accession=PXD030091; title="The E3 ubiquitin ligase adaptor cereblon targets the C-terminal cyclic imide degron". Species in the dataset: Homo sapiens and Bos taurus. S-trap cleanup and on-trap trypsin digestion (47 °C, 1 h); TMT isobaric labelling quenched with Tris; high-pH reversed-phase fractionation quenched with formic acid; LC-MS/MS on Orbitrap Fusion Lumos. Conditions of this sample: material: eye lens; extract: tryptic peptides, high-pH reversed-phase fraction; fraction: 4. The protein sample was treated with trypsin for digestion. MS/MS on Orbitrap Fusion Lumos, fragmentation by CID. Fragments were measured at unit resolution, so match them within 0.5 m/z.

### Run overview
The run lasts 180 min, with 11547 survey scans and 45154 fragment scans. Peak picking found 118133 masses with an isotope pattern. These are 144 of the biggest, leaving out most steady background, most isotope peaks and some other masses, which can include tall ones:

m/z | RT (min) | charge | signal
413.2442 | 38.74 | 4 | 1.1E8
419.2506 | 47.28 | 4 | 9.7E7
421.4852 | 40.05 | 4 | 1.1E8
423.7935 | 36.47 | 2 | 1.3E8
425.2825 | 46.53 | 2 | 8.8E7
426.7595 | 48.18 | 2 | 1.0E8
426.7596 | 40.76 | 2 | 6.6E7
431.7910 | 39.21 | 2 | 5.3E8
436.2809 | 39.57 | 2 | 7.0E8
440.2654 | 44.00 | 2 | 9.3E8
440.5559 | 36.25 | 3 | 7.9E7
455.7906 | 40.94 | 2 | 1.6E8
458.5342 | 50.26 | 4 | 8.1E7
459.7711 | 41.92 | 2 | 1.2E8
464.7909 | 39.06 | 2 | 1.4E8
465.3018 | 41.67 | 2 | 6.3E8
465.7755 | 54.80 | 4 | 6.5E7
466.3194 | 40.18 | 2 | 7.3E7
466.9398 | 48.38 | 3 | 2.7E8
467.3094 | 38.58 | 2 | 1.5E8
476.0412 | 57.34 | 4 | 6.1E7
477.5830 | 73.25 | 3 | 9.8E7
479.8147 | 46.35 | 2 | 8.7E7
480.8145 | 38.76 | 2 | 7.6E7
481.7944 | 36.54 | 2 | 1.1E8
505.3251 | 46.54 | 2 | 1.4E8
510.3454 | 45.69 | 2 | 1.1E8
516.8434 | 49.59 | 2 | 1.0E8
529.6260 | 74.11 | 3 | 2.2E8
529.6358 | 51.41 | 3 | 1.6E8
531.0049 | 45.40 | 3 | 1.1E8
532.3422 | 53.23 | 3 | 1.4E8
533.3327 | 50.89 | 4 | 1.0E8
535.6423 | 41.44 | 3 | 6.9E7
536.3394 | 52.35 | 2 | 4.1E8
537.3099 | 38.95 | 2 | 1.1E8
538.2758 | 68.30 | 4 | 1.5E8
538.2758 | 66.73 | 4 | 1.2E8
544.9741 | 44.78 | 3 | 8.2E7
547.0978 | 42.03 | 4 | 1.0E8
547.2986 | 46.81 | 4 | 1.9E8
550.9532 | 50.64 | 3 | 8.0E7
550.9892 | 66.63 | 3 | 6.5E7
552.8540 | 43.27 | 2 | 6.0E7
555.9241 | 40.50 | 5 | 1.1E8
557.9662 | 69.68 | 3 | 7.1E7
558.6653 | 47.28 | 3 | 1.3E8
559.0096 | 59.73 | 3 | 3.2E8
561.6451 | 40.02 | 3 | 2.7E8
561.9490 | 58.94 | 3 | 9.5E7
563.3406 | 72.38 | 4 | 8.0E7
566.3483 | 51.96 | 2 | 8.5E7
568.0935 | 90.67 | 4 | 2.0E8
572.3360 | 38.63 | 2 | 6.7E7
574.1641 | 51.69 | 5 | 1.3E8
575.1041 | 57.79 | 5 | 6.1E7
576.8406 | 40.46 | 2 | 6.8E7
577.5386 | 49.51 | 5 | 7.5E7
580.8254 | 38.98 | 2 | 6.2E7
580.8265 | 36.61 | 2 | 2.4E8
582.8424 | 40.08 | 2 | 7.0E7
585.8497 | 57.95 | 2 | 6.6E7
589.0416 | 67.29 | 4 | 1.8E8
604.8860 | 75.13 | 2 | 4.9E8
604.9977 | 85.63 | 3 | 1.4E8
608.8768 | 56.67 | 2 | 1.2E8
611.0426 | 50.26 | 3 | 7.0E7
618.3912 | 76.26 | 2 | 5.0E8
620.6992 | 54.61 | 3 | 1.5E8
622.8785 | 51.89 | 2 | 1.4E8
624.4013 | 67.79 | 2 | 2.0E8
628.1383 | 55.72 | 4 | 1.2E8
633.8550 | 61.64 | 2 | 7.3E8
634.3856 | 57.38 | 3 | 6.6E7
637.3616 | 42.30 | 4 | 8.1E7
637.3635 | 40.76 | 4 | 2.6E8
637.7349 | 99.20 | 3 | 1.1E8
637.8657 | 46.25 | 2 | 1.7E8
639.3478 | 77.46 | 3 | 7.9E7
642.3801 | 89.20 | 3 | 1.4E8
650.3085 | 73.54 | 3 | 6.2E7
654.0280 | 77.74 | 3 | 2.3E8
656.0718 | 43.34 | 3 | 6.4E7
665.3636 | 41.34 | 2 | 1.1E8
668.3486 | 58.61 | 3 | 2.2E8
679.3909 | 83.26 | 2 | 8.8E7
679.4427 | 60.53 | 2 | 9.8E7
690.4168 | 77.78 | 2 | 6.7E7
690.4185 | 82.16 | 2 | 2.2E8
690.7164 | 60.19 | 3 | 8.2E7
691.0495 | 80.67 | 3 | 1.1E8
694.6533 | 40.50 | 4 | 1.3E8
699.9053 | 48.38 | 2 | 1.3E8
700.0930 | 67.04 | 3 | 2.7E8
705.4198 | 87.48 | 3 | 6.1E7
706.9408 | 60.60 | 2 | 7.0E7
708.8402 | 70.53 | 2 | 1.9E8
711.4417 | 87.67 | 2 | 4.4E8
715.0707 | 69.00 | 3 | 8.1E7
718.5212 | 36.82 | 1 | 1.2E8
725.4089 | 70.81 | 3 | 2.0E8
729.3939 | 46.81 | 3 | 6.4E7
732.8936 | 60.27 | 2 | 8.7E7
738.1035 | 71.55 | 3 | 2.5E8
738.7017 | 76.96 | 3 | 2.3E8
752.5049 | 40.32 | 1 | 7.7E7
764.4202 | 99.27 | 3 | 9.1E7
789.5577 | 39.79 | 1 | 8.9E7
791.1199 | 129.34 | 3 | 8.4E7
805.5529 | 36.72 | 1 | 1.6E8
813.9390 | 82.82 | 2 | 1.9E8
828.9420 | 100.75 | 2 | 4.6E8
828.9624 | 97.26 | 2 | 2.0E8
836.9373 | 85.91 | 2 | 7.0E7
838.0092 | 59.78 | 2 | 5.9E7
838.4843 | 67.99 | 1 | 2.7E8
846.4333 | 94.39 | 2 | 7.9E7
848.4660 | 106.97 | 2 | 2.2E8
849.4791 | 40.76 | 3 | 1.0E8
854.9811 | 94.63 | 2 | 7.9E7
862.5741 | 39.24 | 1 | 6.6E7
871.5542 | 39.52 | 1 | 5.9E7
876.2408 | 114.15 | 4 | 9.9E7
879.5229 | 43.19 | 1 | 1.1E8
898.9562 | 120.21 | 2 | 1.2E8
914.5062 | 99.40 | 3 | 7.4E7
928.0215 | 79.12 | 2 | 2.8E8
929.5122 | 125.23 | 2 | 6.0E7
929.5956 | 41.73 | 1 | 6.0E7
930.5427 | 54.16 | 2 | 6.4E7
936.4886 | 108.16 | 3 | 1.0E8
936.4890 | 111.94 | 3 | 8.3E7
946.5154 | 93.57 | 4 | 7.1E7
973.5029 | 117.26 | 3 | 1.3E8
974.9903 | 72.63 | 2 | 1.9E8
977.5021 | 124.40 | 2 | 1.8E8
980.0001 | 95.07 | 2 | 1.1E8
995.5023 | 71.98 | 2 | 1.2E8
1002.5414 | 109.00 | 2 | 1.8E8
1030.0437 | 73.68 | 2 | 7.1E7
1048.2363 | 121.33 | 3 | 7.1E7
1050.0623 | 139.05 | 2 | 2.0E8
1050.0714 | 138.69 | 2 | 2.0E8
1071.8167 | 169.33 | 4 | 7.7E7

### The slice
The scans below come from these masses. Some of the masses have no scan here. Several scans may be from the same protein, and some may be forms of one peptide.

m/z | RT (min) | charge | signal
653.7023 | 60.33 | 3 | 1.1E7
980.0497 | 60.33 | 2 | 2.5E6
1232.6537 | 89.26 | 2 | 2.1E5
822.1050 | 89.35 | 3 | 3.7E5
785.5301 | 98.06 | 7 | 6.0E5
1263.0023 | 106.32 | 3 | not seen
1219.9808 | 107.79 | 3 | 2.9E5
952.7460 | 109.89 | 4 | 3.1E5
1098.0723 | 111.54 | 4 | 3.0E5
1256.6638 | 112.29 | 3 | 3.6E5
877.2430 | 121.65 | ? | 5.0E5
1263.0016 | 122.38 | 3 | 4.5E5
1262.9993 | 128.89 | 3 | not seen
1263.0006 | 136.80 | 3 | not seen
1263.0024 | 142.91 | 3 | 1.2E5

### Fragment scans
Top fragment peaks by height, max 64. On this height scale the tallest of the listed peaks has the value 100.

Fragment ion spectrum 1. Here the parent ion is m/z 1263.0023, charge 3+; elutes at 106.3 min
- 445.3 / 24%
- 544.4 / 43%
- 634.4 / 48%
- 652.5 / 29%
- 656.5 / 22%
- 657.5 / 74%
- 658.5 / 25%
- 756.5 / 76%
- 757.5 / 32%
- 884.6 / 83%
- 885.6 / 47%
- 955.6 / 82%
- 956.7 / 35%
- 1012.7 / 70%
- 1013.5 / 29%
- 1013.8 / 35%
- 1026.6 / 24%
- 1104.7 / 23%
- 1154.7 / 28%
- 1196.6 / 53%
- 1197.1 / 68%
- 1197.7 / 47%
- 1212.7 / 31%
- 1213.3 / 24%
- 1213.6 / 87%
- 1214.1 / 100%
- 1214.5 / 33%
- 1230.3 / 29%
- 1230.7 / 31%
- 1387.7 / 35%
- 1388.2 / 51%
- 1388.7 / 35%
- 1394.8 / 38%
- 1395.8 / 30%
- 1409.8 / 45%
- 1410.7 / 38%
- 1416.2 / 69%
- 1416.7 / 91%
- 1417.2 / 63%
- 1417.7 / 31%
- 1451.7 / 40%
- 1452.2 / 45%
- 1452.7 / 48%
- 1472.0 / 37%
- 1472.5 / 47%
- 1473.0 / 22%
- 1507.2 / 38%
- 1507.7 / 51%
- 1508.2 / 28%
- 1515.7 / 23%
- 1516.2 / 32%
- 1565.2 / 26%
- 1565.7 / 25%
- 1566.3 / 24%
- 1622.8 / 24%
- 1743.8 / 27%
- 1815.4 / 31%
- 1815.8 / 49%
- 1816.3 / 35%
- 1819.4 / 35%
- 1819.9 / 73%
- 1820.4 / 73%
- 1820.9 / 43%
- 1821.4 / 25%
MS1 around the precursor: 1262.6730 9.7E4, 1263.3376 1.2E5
What each peak is: 652.5 (y3 +FEK(+229.16)); 1026.6 (y6 +QFV); 1212.7 (y8 +GE); 1196.6 (y16²⁺); 1387.7 (y19²⁺ +PWV); 1416.2 (y20²⁺ +G); 1452.2 (y21²⁺ +A); 1516.2 (y22²⁺ +Q); 1565.2 (y23²⁺ +V); 445.3 (b3 +(+229.16)-AGS); 544.4 (b4 +V); 657.5 (b5 +L); 756.5 (b6 +V); 884.6 (b7 +Q); 955.6 (b8 +A); 1012.7 (b9 +G); 1394.8 (b12 +PWV); 1743.8 (b15 or y27²⁺); 658.5 (b5 isotope); 757.5 (b6 isotope); 885.6 (b7 isotope); 956.7 (b8 isotope); 1395.8 (b12 isotope)
Top candidate: (+229.16)-AGSVLVQAGPWVGYEQANC(+57.02)K(+229.16)GEQFVFEK(+229.16) isolated at M+1, likely, 65%; or (+229.16)-AGSVLVQ(+0.98)AGPWVGYEQANC(+57.02)K(+229.16)GEQFVFEK(+229.16), unlikely, 10%; or (+229.16)-AGSVLVQAGPWVGYEQ(+0.98)ANC(+57.02)K(+229.16)GEQFVFEK(+229.16), unlikely, 5%; or (+229.16)-AGSVLVQAGPWVGYEQAN(+0.98)C(+57.02)K(+229.16)GEQFVFEK(+229.16), unlikely, 5%
Protein: Beta-crystallin B2 (CRYBB2, P02522)

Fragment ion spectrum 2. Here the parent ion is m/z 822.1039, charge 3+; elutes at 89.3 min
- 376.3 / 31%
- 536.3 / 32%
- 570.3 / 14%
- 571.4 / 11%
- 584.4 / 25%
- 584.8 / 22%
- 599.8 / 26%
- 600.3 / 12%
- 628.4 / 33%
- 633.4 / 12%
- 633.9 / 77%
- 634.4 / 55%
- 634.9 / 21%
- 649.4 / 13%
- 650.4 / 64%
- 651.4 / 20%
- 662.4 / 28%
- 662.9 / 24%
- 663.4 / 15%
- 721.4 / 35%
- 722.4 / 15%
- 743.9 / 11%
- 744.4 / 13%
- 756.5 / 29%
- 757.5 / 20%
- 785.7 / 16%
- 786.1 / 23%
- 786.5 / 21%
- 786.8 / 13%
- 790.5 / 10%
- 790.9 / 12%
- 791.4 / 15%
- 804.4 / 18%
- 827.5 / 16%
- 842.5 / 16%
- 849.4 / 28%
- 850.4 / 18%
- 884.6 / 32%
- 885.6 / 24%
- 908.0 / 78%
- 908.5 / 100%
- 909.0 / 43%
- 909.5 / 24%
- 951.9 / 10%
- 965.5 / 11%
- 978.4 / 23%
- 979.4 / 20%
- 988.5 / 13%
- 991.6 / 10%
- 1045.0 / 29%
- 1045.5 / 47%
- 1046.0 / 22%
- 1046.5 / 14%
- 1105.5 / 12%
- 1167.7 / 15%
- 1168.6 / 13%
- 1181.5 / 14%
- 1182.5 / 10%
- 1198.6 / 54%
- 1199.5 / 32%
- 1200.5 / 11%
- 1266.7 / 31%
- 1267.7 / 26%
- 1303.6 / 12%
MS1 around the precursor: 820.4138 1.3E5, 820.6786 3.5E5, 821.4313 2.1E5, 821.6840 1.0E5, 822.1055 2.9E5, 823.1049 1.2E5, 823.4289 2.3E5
What each peak is: 376.3 (y1 +K(+229.16)); 536.3 (y2 +C(+57.02)); 650.4 (y3 +N); 721.4 (y4 +A); 849.4 (y5 +Q); 978.4 (y6 +E); 1198.6 (y8 +GY); 599.8 (y8²⁺); 649.4 (y9²⁺ +V); 791.4 (y11²⁺ +PW); 628.4 (b4); 756.5 (b5 +Q); 827.5 (b6 +A); 884.6 (b7 +G); 1167.7 (b9 +PW); 584.4 (b9²⁺); 1266.7 (b10 +V); 633.9 (b10²⁺); 662.4 (b11²⁺ +G); 744.4 (b12²⁺ +Y); 908.5 (b15²⁺ +EQA); 1045.5 (b17²⁺ +NC(+57.02)); 633.4 (y3-NH3); 1181.5 (y8-NH3); 651.4 (y3 isotope); 722.4 (y4 isotope); 850.4 (y5 isotope); 1168.6 (b9 isotope); 1182.5 (y8-NH3 isotope); 1199.5 (y8 isotope); 1267.7 (b10 isotope)
Top candidate: (+229.16)-SVLVQAGPWVGYEQANC(+57.02)K(+229.16), confident, 99%
Protein: Beta-crystallin B2 (CRYBB2, P02522)

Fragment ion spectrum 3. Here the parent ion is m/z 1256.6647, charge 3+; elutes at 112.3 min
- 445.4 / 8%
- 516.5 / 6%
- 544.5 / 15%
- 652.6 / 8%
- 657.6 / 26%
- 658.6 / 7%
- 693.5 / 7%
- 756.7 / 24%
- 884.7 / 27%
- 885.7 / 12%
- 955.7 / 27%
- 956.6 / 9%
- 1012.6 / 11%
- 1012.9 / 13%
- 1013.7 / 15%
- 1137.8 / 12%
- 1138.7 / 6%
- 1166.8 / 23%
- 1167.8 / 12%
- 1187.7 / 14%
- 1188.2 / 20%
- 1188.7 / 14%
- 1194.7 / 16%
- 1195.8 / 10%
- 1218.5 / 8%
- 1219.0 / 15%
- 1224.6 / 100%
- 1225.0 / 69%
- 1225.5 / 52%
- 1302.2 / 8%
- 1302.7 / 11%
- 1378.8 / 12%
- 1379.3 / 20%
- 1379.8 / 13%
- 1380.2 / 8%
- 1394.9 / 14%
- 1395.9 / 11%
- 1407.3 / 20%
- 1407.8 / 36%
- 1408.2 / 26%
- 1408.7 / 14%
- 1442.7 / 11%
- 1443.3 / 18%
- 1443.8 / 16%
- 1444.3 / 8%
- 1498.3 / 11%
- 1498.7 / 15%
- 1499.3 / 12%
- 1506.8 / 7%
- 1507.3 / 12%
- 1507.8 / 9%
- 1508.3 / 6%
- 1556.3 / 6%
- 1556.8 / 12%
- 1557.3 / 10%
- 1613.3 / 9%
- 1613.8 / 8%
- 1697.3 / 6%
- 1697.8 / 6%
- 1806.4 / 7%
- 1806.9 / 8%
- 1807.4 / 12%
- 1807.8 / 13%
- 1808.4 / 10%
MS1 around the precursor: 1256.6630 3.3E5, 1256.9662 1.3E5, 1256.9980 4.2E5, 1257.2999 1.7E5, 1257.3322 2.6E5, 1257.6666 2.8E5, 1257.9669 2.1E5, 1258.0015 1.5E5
What each peak is: none
Top candidate: no reliable match

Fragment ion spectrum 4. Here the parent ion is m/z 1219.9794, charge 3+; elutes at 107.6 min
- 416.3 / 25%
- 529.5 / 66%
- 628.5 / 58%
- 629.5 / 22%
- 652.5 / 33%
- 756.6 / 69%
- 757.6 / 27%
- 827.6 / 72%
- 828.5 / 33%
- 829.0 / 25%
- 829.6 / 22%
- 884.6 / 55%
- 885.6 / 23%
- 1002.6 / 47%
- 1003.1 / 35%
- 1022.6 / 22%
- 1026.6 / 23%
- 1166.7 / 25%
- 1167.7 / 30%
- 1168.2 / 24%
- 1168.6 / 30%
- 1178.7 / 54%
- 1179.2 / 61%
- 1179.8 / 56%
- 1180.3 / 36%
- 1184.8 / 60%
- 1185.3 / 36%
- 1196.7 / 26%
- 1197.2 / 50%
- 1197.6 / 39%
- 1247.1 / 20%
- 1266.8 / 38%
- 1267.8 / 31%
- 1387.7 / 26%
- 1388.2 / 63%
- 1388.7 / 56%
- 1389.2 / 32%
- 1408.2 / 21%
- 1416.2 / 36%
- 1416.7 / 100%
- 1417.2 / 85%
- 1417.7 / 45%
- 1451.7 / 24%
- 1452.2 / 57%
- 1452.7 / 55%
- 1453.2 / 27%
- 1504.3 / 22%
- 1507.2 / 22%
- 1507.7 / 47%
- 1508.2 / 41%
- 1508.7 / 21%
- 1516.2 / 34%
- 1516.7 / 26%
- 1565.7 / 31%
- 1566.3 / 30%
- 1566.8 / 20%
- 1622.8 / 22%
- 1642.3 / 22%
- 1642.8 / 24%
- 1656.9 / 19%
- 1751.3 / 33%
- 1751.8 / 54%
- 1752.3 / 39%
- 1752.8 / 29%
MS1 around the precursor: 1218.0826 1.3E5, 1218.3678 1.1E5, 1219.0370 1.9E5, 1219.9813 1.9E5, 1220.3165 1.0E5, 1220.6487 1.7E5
Against scan 2, this peptide measures about 1193.63 Da heavier. Shared peaks include scan 2's b4, b5, b6, b7, b9 and b10. Shifted by that mass, divided by the ion's charge: scan 2's b17²⁺ to 1642.3 (b25²⁺ here), y8²⁺ to 1196.7 (y16²⁺ here), y11²⁺ to 1387.7 (y19²⁺ here).
What each peak is: 652.5 (y3 +FEK(+229.16)); 1026.6 (y6 +QFV); 1168.2 (y15²⁺); 1196.7 (y16²⁺ +G); 1387.7 (y19²⁺ +PWV); 1416.2 (y20²⁺ +G); 1452.2 (y21²⁺ +A); 1516.2 (y22²⁺ +Q); 1565.7 (y23²⁺ +V); 416.3 (b2 +(+229.16)-SV); 529.5 (b3 +L); 628.5 (b4 +V); 756.6 (b5 +Q); 827.6 (b6 +A); 884.6 (b7 +G); 1167.7 (b9 +PW); 1266.8 (b10 +V); 1504.3 (b23²⁺); 1642.3 (b25²⁺ +FE); 629.5 (b4 isotope); 757.6 (b5 isotope); 828.5 (b6 isotope); 885.6 (b7 isotope); 1267.8 (b10 isotope)
Top candidate: (+229.16)-SVLVQAGPWVGYEQANC(+57.02)K(+229.16)GEQFVFEK(+229.16), probable, 90%
Protein: Beta-crystallin B2 (CRYBB2, P02522)

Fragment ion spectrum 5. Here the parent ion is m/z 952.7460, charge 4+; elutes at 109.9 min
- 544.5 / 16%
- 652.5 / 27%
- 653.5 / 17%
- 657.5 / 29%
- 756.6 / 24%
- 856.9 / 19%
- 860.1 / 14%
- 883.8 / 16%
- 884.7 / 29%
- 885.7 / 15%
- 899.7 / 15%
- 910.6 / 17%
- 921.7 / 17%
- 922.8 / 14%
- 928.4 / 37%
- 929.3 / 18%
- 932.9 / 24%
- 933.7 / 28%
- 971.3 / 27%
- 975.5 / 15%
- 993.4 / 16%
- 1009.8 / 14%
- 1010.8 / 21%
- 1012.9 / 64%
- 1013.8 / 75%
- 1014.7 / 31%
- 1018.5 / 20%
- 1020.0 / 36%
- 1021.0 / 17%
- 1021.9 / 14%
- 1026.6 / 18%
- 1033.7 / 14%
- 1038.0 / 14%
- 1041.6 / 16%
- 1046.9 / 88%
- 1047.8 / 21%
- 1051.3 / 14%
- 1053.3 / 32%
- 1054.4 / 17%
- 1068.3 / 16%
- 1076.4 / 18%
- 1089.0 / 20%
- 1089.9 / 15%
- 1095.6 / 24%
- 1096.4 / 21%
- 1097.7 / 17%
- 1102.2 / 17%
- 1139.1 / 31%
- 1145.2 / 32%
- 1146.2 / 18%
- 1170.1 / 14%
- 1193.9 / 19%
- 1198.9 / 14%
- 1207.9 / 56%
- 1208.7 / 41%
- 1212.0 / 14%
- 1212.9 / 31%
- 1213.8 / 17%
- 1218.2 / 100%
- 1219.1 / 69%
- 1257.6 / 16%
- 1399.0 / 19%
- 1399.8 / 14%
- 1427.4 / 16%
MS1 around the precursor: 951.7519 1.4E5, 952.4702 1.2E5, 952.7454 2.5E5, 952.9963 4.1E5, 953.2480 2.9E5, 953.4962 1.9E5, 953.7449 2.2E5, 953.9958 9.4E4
What each peak is: 652.5 (y3 +FEK(+229.16)); 1026.6 (y6 +QFV); 1212.9 (y8 +GE); 1097.7 (y14²⁺); 1207.9 (y16²⁺ +GY); 1257.6 (y17²⁺ +V); 1399.0 (y19²⁺ +PW); 1427.4 (y20²⁺ +G); 544.5 (b4); 657.5 (b5 +L); 756.6 (b6 +V); 884.7 (b7 +Q); 883.8 (b15²⁺); 885.7 (b7 isotope); 1213.8 (y8 isotope)
Top candidate: (+229.16)-AGSVLVQAGPWVGYEQANC(+57.02)K(+229.16)GEQFVFEK(+229.16) with a sodium ion in place of a proton (+21.982 Da); the site is not settled, probable, 90%
Protein: Beta-crystallin B2 (CRYBB2, P02522)

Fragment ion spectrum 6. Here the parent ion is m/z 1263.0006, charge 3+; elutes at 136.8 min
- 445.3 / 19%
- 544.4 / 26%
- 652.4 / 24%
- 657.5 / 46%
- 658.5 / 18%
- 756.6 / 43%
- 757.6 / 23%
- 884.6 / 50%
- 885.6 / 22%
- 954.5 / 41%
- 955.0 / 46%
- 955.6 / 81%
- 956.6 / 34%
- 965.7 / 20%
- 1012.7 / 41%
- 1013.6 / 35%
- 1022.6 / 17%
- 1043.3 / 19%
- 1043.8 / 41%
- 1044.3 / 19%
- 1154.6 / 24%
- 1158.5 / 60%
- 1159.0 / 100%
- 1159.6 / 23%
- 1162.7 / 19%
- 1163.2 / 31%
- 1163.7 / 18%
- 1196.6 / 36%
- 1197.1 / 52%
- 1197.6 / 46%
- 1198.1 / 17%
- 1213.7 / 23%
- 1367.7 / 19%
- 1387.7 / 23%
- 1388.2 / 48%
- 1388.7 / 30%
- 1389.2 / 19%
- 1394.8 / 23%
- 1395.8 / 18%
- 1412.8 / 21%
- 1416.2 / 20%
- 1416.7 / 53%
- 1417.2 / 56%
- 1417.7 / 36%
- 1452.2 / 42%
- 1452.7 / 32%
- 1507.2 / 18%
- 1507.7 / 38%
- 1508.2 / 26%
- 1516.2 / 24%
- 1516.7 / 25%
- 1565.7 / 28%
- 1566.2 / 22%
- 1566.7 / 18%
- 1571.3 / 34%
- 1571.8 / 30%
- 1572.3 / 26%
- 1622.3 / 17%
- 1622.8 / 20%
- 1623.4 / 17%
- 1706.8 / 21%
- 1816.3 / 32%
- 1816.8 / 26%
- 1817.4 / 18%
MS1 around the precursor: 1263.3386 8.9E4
Against scan 5, this peptide measures about 20.97 Da lighter. Shared peaks include scan 5's b4, b5, b6, b7 and y3. Shifted by that mass, divided by the ion's charge: that scan's y16²⁺ to 1197.1, y19²⁺ to 1388.2, y20²⁺ to 1416.7.
What each peak is: 652.4 (y3 +FEK(+229.16)); 1213.7 (y8); 1022.6 (y13²⁺); 1197.1 (y16²⁺ +GYE); 1388.2 (y19²⁺ +PWV); 1416.7 (y20²⁺ +G); 1452.2 (y21²⁺ +A); 1516.7 (y22²⁺ +Q); 1565.7 (y23²⁺ +V); 1622.8 (y24²⁺ +L); 1163.2 (y27³⁺ +GSV); 445.3 (b3 +(+229.16)-AGS); 544.4 (b4 +V); 657.5 (b5 +L); 756.6 (b6 +V); 884.6 (b7 +Q); 955.6 (b8 +A); 1012.7 (b9 +G); 1394.8 (b12 +PWV); 658.5 (b5 isotope); 757.6 (b6 isotope); 885.6 (b7 isotope); 956.6 (b8 isotope); 1395.8 (b12 isotope)
Top candidate: (+229.16)-AGSVLVQAGPWVGYEQANC(+57.02)K(+229.16)GEQ(+0.98)FVFEK(+229.16), likely, 75%
Protein: Beta-crystallin B2 (CRYBB2, P02522), if the peptide is right

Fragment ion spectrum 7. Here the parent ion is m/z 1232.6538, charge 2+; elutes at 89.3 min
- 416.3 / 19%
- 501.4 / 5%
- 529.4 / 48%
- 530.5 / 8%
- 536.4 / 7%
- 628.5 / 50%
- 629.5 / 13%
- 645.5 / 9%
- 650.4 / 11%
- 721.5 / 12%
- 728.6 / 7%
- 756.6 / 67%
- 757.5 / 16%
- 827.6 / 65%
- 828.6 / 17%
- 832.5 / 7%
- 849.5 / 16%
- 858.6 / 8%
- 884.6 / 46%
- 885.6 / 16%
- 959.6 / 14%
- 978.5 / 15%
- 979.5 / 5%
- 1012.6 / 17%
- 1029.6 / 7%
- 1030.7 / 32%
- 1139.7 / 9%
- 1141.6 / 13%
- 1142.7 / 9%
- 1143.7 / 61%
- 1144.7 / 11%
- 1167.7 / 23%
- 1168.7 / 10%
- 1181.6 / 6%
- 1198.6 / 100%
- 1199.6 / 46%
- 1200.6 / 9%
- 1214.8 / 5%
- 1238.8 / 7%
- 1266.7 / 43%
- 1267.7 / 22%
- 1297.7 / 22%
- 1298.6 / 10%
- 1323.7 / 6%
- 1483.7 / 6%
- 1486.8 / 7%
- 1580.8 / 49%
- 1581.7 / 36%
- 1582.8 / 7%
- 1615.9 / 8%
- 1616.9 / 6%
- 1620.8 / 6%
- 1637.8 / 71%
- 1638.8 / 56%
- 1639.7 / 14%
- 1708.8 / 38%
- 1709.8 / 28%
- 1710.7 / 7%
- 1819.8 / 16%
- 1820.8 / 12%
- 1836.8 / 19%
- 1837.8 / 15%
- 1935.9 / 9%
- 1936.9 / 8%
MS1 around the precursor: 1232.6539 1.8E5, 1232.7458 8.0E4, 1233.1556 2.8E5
The same neutral mass as scan 2, at another charge and at about the same time. Shared peaks include scan 2's b9, b10, y2, y3, y4, y5, y6 and y8.
What each peak is: 536.4 (y2 +C(+57.02)K(+229.16)); 650.4 (y3 +N); 721.5 (y4 +A); 849.5 (y5 +Q); 978.5 (y6 +E); 1141.6 (y7 +Y); 1198.6 (y8 +G); 1297.7 (y9 +V); 1483.7 (y10 +W); 1580.8 (y11 +P); 1637.8 (y12 +G); 1708.8 (y13 +A); 1836.8 (y14 +Q); 1935.9 (y15 +V); 416.3 (b2 +(+229.16)-SV); 529.4 (b3 +L); 628.5 (b4 +V); 756.6 (b5 +Q); 827.6 (b6 +A); 884.6 (b7 +G); 1167.7 (b9 +PW); 1266.7 (b10 +V); 1323.7 (b11 +G); 1486.8 (b12 +Y); 1615.9 (b13 +E); 832.5 (y5-NH3); 1181.6 (y8-NH3); 1620.8 (y12-NH3); 1819.8 (y14-NH3); 959.6 (y15-H2O²⁺); 501.4 (a3); 728.6 (a5); 1139.7 (a9); 1238.8 (a10); 530.5 (b3 isotope); 629.5 (b4 isotope); 757.5 (b5 isotope); 828.6 (b6 isotope); 885.6 (b7 isotope); 979.5 (y6 isotope); 1142.7 (y7 isotope); 1168.7 (b9 isotope); 1199.6 (y8 isotope); 1267.7 (b10 isotope); 1298.6 (y9 isotope); 1581.7 (y11 isotope); 1616.9 (b13 isotope); 1638.8 (y12 isotope); 1709.8 (y13 isotope); 1820.8 (y14-NH3 isotope); 1837.8 (y14 isotope); 1936.9 (y15 isotope)
Top candidate: (+229.16)-SVLVQAGPWVGYEQANC(+57.02)K(+229.16), confident, 99%
Protein: Beta-crystallin B2 (CRYBB2, P02522)

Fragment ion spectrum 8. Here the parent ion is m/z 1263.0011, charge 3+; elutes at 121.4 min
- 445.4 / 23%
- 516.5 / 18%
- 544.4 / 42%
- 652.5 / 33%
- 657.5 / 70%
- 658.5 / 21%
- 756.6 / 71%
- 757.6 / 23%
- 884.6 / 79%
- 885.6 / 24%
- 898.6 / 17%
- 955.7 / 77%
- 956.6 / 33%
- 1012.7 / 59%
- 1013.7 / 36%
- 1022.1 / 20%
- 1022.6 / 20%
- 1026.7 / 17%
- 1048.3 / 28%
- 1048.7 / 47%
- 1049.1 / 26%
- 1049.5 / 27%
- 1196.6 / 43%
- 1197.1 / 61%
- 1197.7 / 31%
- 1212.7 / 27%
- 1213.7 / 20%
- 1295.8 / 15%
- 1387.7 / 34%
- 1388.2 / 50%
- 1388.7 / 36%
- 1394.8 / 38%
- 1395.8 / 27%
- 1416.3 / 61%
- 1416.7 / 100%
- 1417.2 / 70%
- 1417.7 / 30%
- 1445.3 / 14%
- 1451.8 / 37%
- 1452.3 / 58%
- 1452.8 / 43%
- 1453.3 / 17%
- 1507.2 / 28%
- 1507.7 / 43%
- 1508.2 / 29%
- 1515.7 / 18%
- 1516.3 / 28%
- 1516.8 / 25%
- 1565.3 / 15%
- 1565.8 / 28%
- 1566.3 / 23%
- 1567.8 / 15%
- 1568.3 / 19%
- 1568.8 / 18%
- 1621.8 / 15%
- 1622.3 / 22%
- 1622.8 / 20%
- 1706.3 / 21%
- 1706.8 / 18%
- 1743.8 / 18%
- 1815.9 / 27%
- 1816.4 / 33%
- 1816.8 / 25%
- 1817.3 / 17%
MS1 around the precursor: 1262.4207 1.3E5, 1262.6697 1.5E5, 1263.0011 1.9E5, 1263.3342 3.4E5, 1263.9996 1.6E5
What each peak is: 652.5 (y3 +FEK(+229.16)); 898.6 (y5 +FV); 1026.7 (y6 +Q); 1212.7 (y8 +GE); 1022.6 (y13²⁺); 1197.1 (y16²⁺ +GYE); 1388.2 (y19²⁺ +PWV); 1416.7 (y20²⁺ +G); 1452.3 (y21²⁺ +A); 1516.3 (y22²⁺ +Q); 1565.8 (y23²⁺ +V); 1622.3 (y24²⁺ +L); 445.4 (b3 +(+229.16)-AGS); 544.4 (b4 +V); 657.5 (b5 +L); 756.6 (b6 +V); 884.6 (b7 +Q); 955.7 (b8 +A); 1012.7 (b9 +G); 1295.8 (b11 +PW); 1394.8 (b12 +V); 1445.3 (b23²⁺); 1568.3 (b25²⁺ +FV); 516.5 (a4); 1706.8 (b27²⁺ or y26-H2O²⁺); 1743.8 (y27²⁺ or b15); 658.5 (b5 isotope); 757.6 (b6 isotope); 885.6 (b7 isotope); 956.6 (b8 isotope); 1013.7 (b9 isotope); 1213.7 (y8 isotope); 1395.8 (b12 isotope)
Top candidate: (+229.16)-AGSVLVQAGPWVGYEQ(+0.98)ANC(+57.02)K(+229.16)GEQFVFEK(+229.16), unlikely, 30%; or (+229.16)-AGSVLVQAGPWVGYEQAN(+0.98)C(+57.02)K(+229.16)GEQFVFEK(+229.16), unlikely, 25%; or (+229.16)-AGSVLVQAGPWVGYEQANC(+57.02)K(+229.16)GEQFVFEK(+229.16) isolated at M+1, unlikely, 20%; or (+229.16)-AGSVLVQ(+0.98)AGPWVGYEQANC(+57.02)K(+229.16)GEQFVFEK(+229.16), unlikely, 5%
Protein: Beta-crystallin B2 (CRYBB2, P02522)

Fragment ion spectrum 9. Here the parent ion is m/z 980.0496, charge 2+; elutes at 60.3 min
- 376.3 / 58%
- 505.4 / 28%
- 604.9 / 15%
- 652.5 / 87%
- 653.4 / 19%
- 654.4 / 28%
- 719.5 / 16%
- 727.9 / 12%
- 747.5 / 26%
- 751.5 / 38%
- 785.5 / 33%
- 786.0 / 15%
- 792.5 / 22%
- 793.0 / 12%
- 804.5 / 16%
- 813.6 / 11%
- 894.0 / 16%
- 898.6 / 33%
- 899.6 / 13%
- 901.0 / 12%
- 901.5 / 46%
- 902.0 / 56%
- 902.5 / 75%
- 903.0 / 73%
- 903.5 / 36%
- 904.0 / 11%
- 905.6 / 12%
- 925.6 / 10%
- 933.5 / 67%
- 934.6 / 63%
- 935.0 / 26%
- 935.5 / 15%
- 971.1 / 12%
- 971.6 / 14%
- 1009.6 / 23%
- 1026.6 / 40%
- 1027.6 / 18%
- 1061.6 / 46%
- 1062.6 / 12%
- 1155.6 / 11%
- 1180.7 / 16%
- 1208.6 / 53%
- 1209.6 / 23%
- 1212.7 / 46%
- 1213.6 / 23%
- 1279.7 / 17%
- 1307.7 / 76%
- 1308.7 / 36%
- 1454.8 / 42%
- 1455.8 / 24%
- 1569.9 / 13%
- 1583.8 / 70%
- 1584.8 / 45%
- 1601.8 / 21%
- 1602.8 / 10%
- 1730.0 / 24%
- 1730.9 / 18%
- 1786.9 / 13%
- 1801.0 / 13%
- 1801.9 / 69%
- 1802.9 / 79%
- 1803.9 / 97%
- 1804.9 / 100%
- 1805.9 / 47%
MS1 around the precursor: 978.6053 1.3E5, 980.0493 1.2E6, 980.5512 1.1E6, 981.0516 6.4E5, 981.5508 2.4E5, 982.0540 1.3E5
Relative to scan 4, this peptide measures about 1698.83 Da lighter. Shared peaks include that scan's y3 and y6. Shifted by that mass, divided by the ion's charge: scan 4's b23²⁺ to 654.4 (b7²⁺ here), b25²⁺ to 792.5 (b9²⁺ here).
What each peak is: 376.3 (y1 +K(+229.16)); 505.4 (y2 +E); 652.5 (y3 +F); 751.5 (y4 +V); 898.6 (y5 +F); 1026.6 (y6 +Q); 1155.6 (y7 +E); 1212.7 (y8 +G); 1569.9 (y9 +K(+229.16)); 785.5 (y9²⁺); 747.5 (b2 +(+229.16)-C(+57.02)K(+229.16)); 804.5 (b3 +G); 933.5 (b4 +E); 1061.6 (b5 +Q); 1208.6 (b6 +F); 604.9 (b6²⁺); 1307.7 (b7 +V); 654.4 (b7²⁺); 1454.8 (b8 +F); 727.9 (b8²⁺); 1583.8 (b9 +E); 792.5 (b9²⁺); 1009.6 (y6-NH3); 719.5 (a2); 905.6 (a4); 1180.7 (a6); 1279.7 (a7); 971.1 (precursor-H2O²⁺); 653.4 (y3 isotope); 899.6 (y5 isotope); 1027.6 (y6 isotope); 1062.6 (b5 isotope); 1209.6 (b6 isotope); 1213.6 (y8 isotope); 1308.7 (b7 isotope); 1455.8 (b8 isotope); 1584.8 (b9 isotope)
Top candidate: (+229.16)-C(+57.02)K(+229.16)GEQFVFEK(+229.16), confident, 99%
Protein: Beta-crystallin B2 (CRYBB2, P02522)

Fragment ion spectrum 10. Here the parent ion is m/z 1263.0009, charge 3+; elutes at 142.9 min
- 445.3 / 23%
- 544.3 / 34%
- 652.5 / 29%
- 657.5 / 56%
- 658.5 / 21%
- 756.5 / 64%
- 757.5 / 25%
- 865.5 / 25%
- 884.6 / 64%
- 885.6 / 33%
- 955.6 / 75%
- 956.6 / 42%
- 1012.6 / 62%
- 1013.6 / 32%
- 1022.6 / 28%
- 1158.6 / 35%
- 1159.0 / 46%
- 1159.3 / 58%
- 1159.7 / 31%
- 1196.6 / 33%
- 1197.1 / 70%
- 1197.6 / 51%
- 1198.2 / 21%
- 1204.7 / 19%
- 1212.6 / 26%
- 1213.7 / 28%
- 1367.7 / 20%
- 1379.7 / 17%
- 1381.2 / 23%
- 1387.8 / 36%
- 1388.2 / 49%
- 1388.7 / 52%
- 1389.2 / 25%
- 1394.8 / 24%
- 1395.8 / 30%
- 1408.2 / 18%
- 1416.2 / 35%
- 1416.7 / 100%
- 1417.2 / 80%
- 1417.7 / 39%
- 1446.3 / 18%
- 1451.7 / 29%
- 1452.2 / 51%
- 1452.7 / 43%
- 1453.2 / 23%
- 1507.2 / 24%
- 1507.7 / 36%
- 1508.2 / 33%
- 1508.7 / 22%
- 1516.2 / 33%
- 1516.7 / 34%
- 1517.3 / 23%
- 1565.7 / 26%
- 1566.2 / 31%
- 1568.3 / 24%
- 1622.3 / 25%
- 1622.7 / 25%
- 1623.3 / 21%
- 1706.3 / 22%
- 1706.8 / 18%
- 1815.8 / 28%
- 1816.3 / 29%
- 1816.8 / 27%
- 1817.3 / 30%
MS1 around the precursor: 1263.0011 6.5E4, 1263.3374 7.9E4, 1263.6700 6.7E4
Compared with scan 5, the neutral mass is about 20.97 Da lighter. Recurring here: that scan's b4, b5, b6, b7, y3 and y8. Shifted by that mass, divided by the ion's charge: that scan's y16²⁺ to 1197.1, y19²⁺ to 1388.7, y20²⁺ to 1416.7.
What each peak is: 652.5 (y3 +FEK(+229.16)); 1212.6 (y8); 865.5 (y10²⁺ +C(+57.02)K(+229.16)); 1022.6 (y13²⁺ +QAN(+0.98)); 1197.1 (y16²⁺ +GYE); 1388.7 (y19²⁺ +PWV); 1416.7 (y20²⁺ +G); 1452.2 (y21²⁺ +A); 1516.7 (y22²⁺ +Q); 1566.2 (y23²⁺ +V); 1622.3 (y24²⁺ +L); 445.3 (b3 +(+229.16)-AGS); 544.3 (b4 +V); 657.5 (b5 +L); 756.5 (b6 +V); 884.6 (b7 +Q); 955.6 (b8 +A); 1012.6 (b9 +G); 1394.8 (b12 +PWV); 1451.7 (b13 +G); 1381.2 (b22²⁺); 1568.3 (b25²⁺ +QFV); 658.5 (b5 isotope); 757.5 (b6 isotope); 885.6 (b7 isotope); 956.6 (b8 isotope); 1013.6 (b9 isotope)
Top candidate: (+229.16)-AGSVLVQAGPWVGYEQAN(+0.98)C(+57.02)K(+229.16)GEQFVFEK(+229.16), possible, 55%; or (+229.16)-AGSVLVQAGPWVGYEQ(+0.98)ANC(+57.02)K(+229.16)GEQFVFEK(+229.16), unlikely, 35%
Protein: Beta-crystallin B2 (CRYBB2, P02522)

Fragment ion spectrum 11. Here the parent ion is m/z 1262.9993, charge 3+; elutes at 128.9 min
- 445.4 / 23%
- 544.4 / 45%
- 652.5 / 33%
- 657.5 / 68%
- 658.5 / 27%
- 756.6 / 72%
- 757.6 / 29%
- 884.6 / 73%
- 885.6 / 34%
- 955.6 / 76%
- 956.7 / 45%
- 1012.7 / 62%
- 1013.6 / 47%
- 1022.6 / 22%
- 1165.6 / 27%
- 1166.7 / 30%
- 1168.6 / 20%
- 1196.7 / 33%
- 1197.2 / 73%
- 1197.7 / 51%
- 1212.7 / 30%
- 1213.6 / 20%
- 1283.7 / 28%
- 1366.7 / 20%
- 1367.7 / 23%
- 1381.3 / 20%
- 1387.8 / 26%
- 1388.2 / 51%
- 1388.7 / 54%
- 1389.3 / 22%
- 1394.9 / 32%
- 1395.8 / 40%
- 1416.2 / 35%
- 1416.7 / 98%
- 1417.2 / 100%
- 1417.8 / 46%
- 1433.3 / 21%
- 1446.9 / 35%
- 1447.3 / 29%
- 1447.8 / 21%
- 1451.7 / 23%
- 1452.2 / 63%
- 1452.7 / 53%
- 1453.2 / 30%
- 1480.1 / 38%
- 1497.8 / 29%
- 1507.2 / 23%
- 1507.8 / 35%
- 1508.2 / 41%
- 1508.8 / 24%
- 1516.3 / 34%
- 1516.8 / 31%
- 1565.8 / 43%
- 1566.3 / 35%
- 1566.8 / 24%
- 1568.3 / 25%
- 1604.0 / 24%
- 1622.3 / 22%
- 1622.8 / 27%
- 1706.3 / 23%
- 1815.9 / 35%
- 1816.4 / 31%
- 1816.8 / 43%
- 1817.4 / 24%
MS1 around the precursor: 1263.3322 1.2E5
What each peak is: 652.5 (y3 +FEK(+229.16)); 1212.7 (y8); 1022.6 (y13²⁺); 1168.6 (y15²⁺ +YE); 1197.2 (y16²⁺ +G); 1388.2 (y19²⁺ +PWV); 1416.7 (y20²⁺ +G); 1452.2 (y21²⁺ +A); 1516.3 (y22²⁺ +Q); 1565.8 (y23²⁺ +V); 1622.8 (y24²⁺ +L); 445.4 (b3 +(+229.16)-AGS); 544.4 (b4 +V); 657.5 (b5 +L); 756.6 (b6 +V); 884.6 (b7 +Q); 955.6 (b8 +A); 1012.7 (b9 +G); 1394.9 (b12 +PWV); 1381.3 (b22²⁺); 1568.3 (b25²⁺ +QFV); 658.5 (b5 isotope); 757.6 (b6 isotope); 885.6 (b7 isotope); 956.7 (b8 isotope); 1013.6 (b9 isotope); 1213.6 (y8 isotope)
Top candidate: (+229.16)-AGSVLVQAGPWVGYEQ(+0.98)ANC(+57.02)K(+229.16)GEQFVFEK(+229.16), possible, 40%; or (+229.16)-AGSVLVQAGPWVGYEQAN(+0.98)C(+57.02)K(+229.16)GEQFVFEK(+229.16), unlikely, 30%; or (+229.16)-AGSVLVQAGPWVGYEQANC(+57.02)K(+229.16)GEQ(+0.98)FVFEK(+229.16), unlikely, 15%
Protein: Beta-crystallin B2 (CRYBB2, P02522)

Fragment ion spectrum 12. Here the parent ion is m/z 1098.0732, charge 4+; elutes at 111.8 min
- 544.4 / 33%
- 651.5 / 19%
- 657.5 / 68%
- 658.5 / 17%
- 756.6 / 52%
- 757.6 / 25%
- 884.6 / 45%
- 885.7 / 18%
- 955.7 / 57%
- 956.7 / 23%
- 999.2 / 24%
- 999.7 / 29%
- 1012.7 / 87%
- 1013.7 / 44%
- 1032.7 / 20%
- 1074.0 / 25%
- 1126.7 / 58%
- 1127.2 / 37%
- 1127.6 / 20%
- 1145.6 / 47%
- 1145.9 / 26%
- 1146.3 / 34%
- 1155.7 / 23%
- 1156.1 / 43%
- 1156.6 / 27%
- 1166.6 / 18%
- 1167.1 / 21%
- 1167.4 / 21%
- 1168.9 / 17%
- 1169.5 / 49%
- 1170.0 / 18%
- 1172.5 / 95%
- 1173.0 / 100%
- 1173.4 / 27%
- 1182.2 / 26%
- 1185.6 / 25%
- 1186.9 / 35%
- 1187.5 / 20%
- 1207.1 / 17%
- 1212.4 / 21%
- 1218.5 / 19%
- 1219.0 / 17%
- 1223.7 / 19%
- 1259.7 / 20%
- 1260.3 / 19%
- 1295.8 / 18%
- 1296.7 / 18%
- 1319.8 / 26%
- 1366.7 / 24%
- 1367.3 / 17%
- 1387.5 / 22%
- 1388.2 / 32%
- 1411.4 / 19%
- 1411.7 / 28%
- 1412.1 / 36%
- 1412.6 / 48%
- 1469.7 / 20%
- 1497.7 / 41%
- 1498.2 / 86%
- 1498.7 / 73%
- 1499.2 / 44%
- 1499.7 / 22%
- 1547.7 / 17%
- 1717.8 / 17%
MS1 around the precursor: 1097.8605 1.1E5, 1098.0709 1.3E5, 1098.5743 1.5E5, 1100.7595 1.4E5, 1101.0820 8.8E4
What each peak is: 1166.6 (y15²⁺); 1223.7 (y16²⁺ +N); 1469.7 (y20²⁺); 1498.2 (y21²⁺ +G); 999.2 (y21³⁺); 1547.7 (y22²⁺ +V); 1126.7 (y24³⁺ +PW); 1717.8 (y25²⁺ +G); 1145.6 (y25³⁺); 544.4 (b4); 657.5 (b5 +L); 756.6 (b6 +V); 884.6 (b7 +Q); 955.7 (b8 +A); 1012.7 (b9 +G); 1295.8 (b11 +PW); 658.5 (b5 isotope); 757.6 (b6 isotope); 885.7 (b7 isotope); 956.7 (b8 isotope); 1013.7 (b9 isotope); 1296.7 (b11 isotope)
Top candidate: (+229.16)-AGSVLVQAGPWVGYEQANC(+57.02)K(+229.16)GEQFVFEK(+229.16)GEYPR isolated at M+1, possible, 40%; or (+229.16)-AGSVLVQAGPWVGYEQAN(+0.98)C(+57.02)K(+229.16)GEQFVFEK(+229.16)GEYPR, unlikely, 25%; or (+229.16)-AGSVLVQAGPWVGYEQANC(+57.02)K(+229.16)GEQ(+0.98)FVFEK(+229.16)GEYPR, unlikely, 10%; or (+229.16)-AGSVLVQAGPWVGYEQ(+0.98)ANC(+57.02)K(+229.16)GEQFVFEK(+229.16)GEYPR, unlikely, 10%
Protein: Beta-crystallin B2 (CRYBB2, P02522)

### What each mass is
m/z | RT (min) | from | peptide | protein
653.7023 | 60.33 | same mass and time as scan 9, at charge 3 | (+229.16)-C(+57.02)K(+229.16)GEQFVFEK(+229.16) | CRYBB2
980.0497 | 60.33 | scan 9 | (+229.16)-C(+57.02)K(+229.16)GEQFVFEK(+229.16) | CRYBB2
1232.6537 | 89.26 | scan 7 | (+229.16)-SVLVQAGPWVGYEQANC(+57.02)K(+229.16) | CRYBB2
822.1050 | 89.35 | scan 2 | (+229.16)-SVLVQAGPWVGYEQANC(+57.02)K(+229.16) | CRYBB2
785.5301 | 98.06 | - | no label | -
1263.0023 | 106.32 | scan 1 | (+229.16)-AGSVLVQAGPWVGYEQANC(+57.02)K(+229.16)GEQFVFEK(+229.16) isolated at M+1 (modification uncertain) | CRYBB2
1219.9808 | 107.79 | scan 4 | (+229.16)-SVLVQAGPWVGYEQANC(+57.02)K(+229.16)GEQFVFEK(+229.16) | CRYBB2
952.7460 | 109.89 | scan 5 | (+229.16)-AGSVLVQAGPWVGYEQANC(+57.02)K(+229.16)GEQFVFEK(+229.16), carrying a sodium ion in place of a proton (+21.982 Da) at an undetermined site | CRYBB2
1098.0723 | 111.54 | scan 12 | (+229.16)-AGSVLVQAGPWVGYEQANC(+57.02)K(+229.16)GEQFVFEK(+229.16)GEYPR isolated at M+1 (modification uncertain) | CRYBB2
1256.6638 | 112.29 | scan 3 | no label | -
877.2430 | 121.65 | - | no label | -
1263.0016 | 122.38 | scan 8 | (+229.16)-AGSVLVQAGPWVGYEQ(+0.98)ANC(+57.02)K(+229.16)GEQFVFEK(+229.16) (modification uncertain) | CRYBB2
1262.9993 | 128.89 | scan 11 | (+229.16)-AGSVLVQAGPWVGYEQ(+0.98)ANC(+57.02)K(+229.16)GEQFVFEK(+229.16) (site uncertain) | CRYBB2
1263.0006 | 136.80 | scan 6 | (+229.16)-AGSVLVQAGPWVGYEQANC(+57.02)K(+229.16)GEQ(+0.98)FVFEK(+229.16) (uncertain) | CRYBB2, if the peptide is right
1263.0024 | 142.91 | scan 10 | (+229.16)-AGSVLVQAGPWVGYEQAN(+0.98)C(+57.02)K(+229.16)GEQFVFEK(+229.16) (site uncertain) | CRYBB2

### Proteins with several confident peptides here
- Scans 1, 2, 4, 5, 7, 8, 9, 10, 11 and 12: 5 peptides of Beta-crystallin B2 (CRYBB2, P02522). These scans cover residues 49-81 of its 205 residues. Scan 6 may belong here too.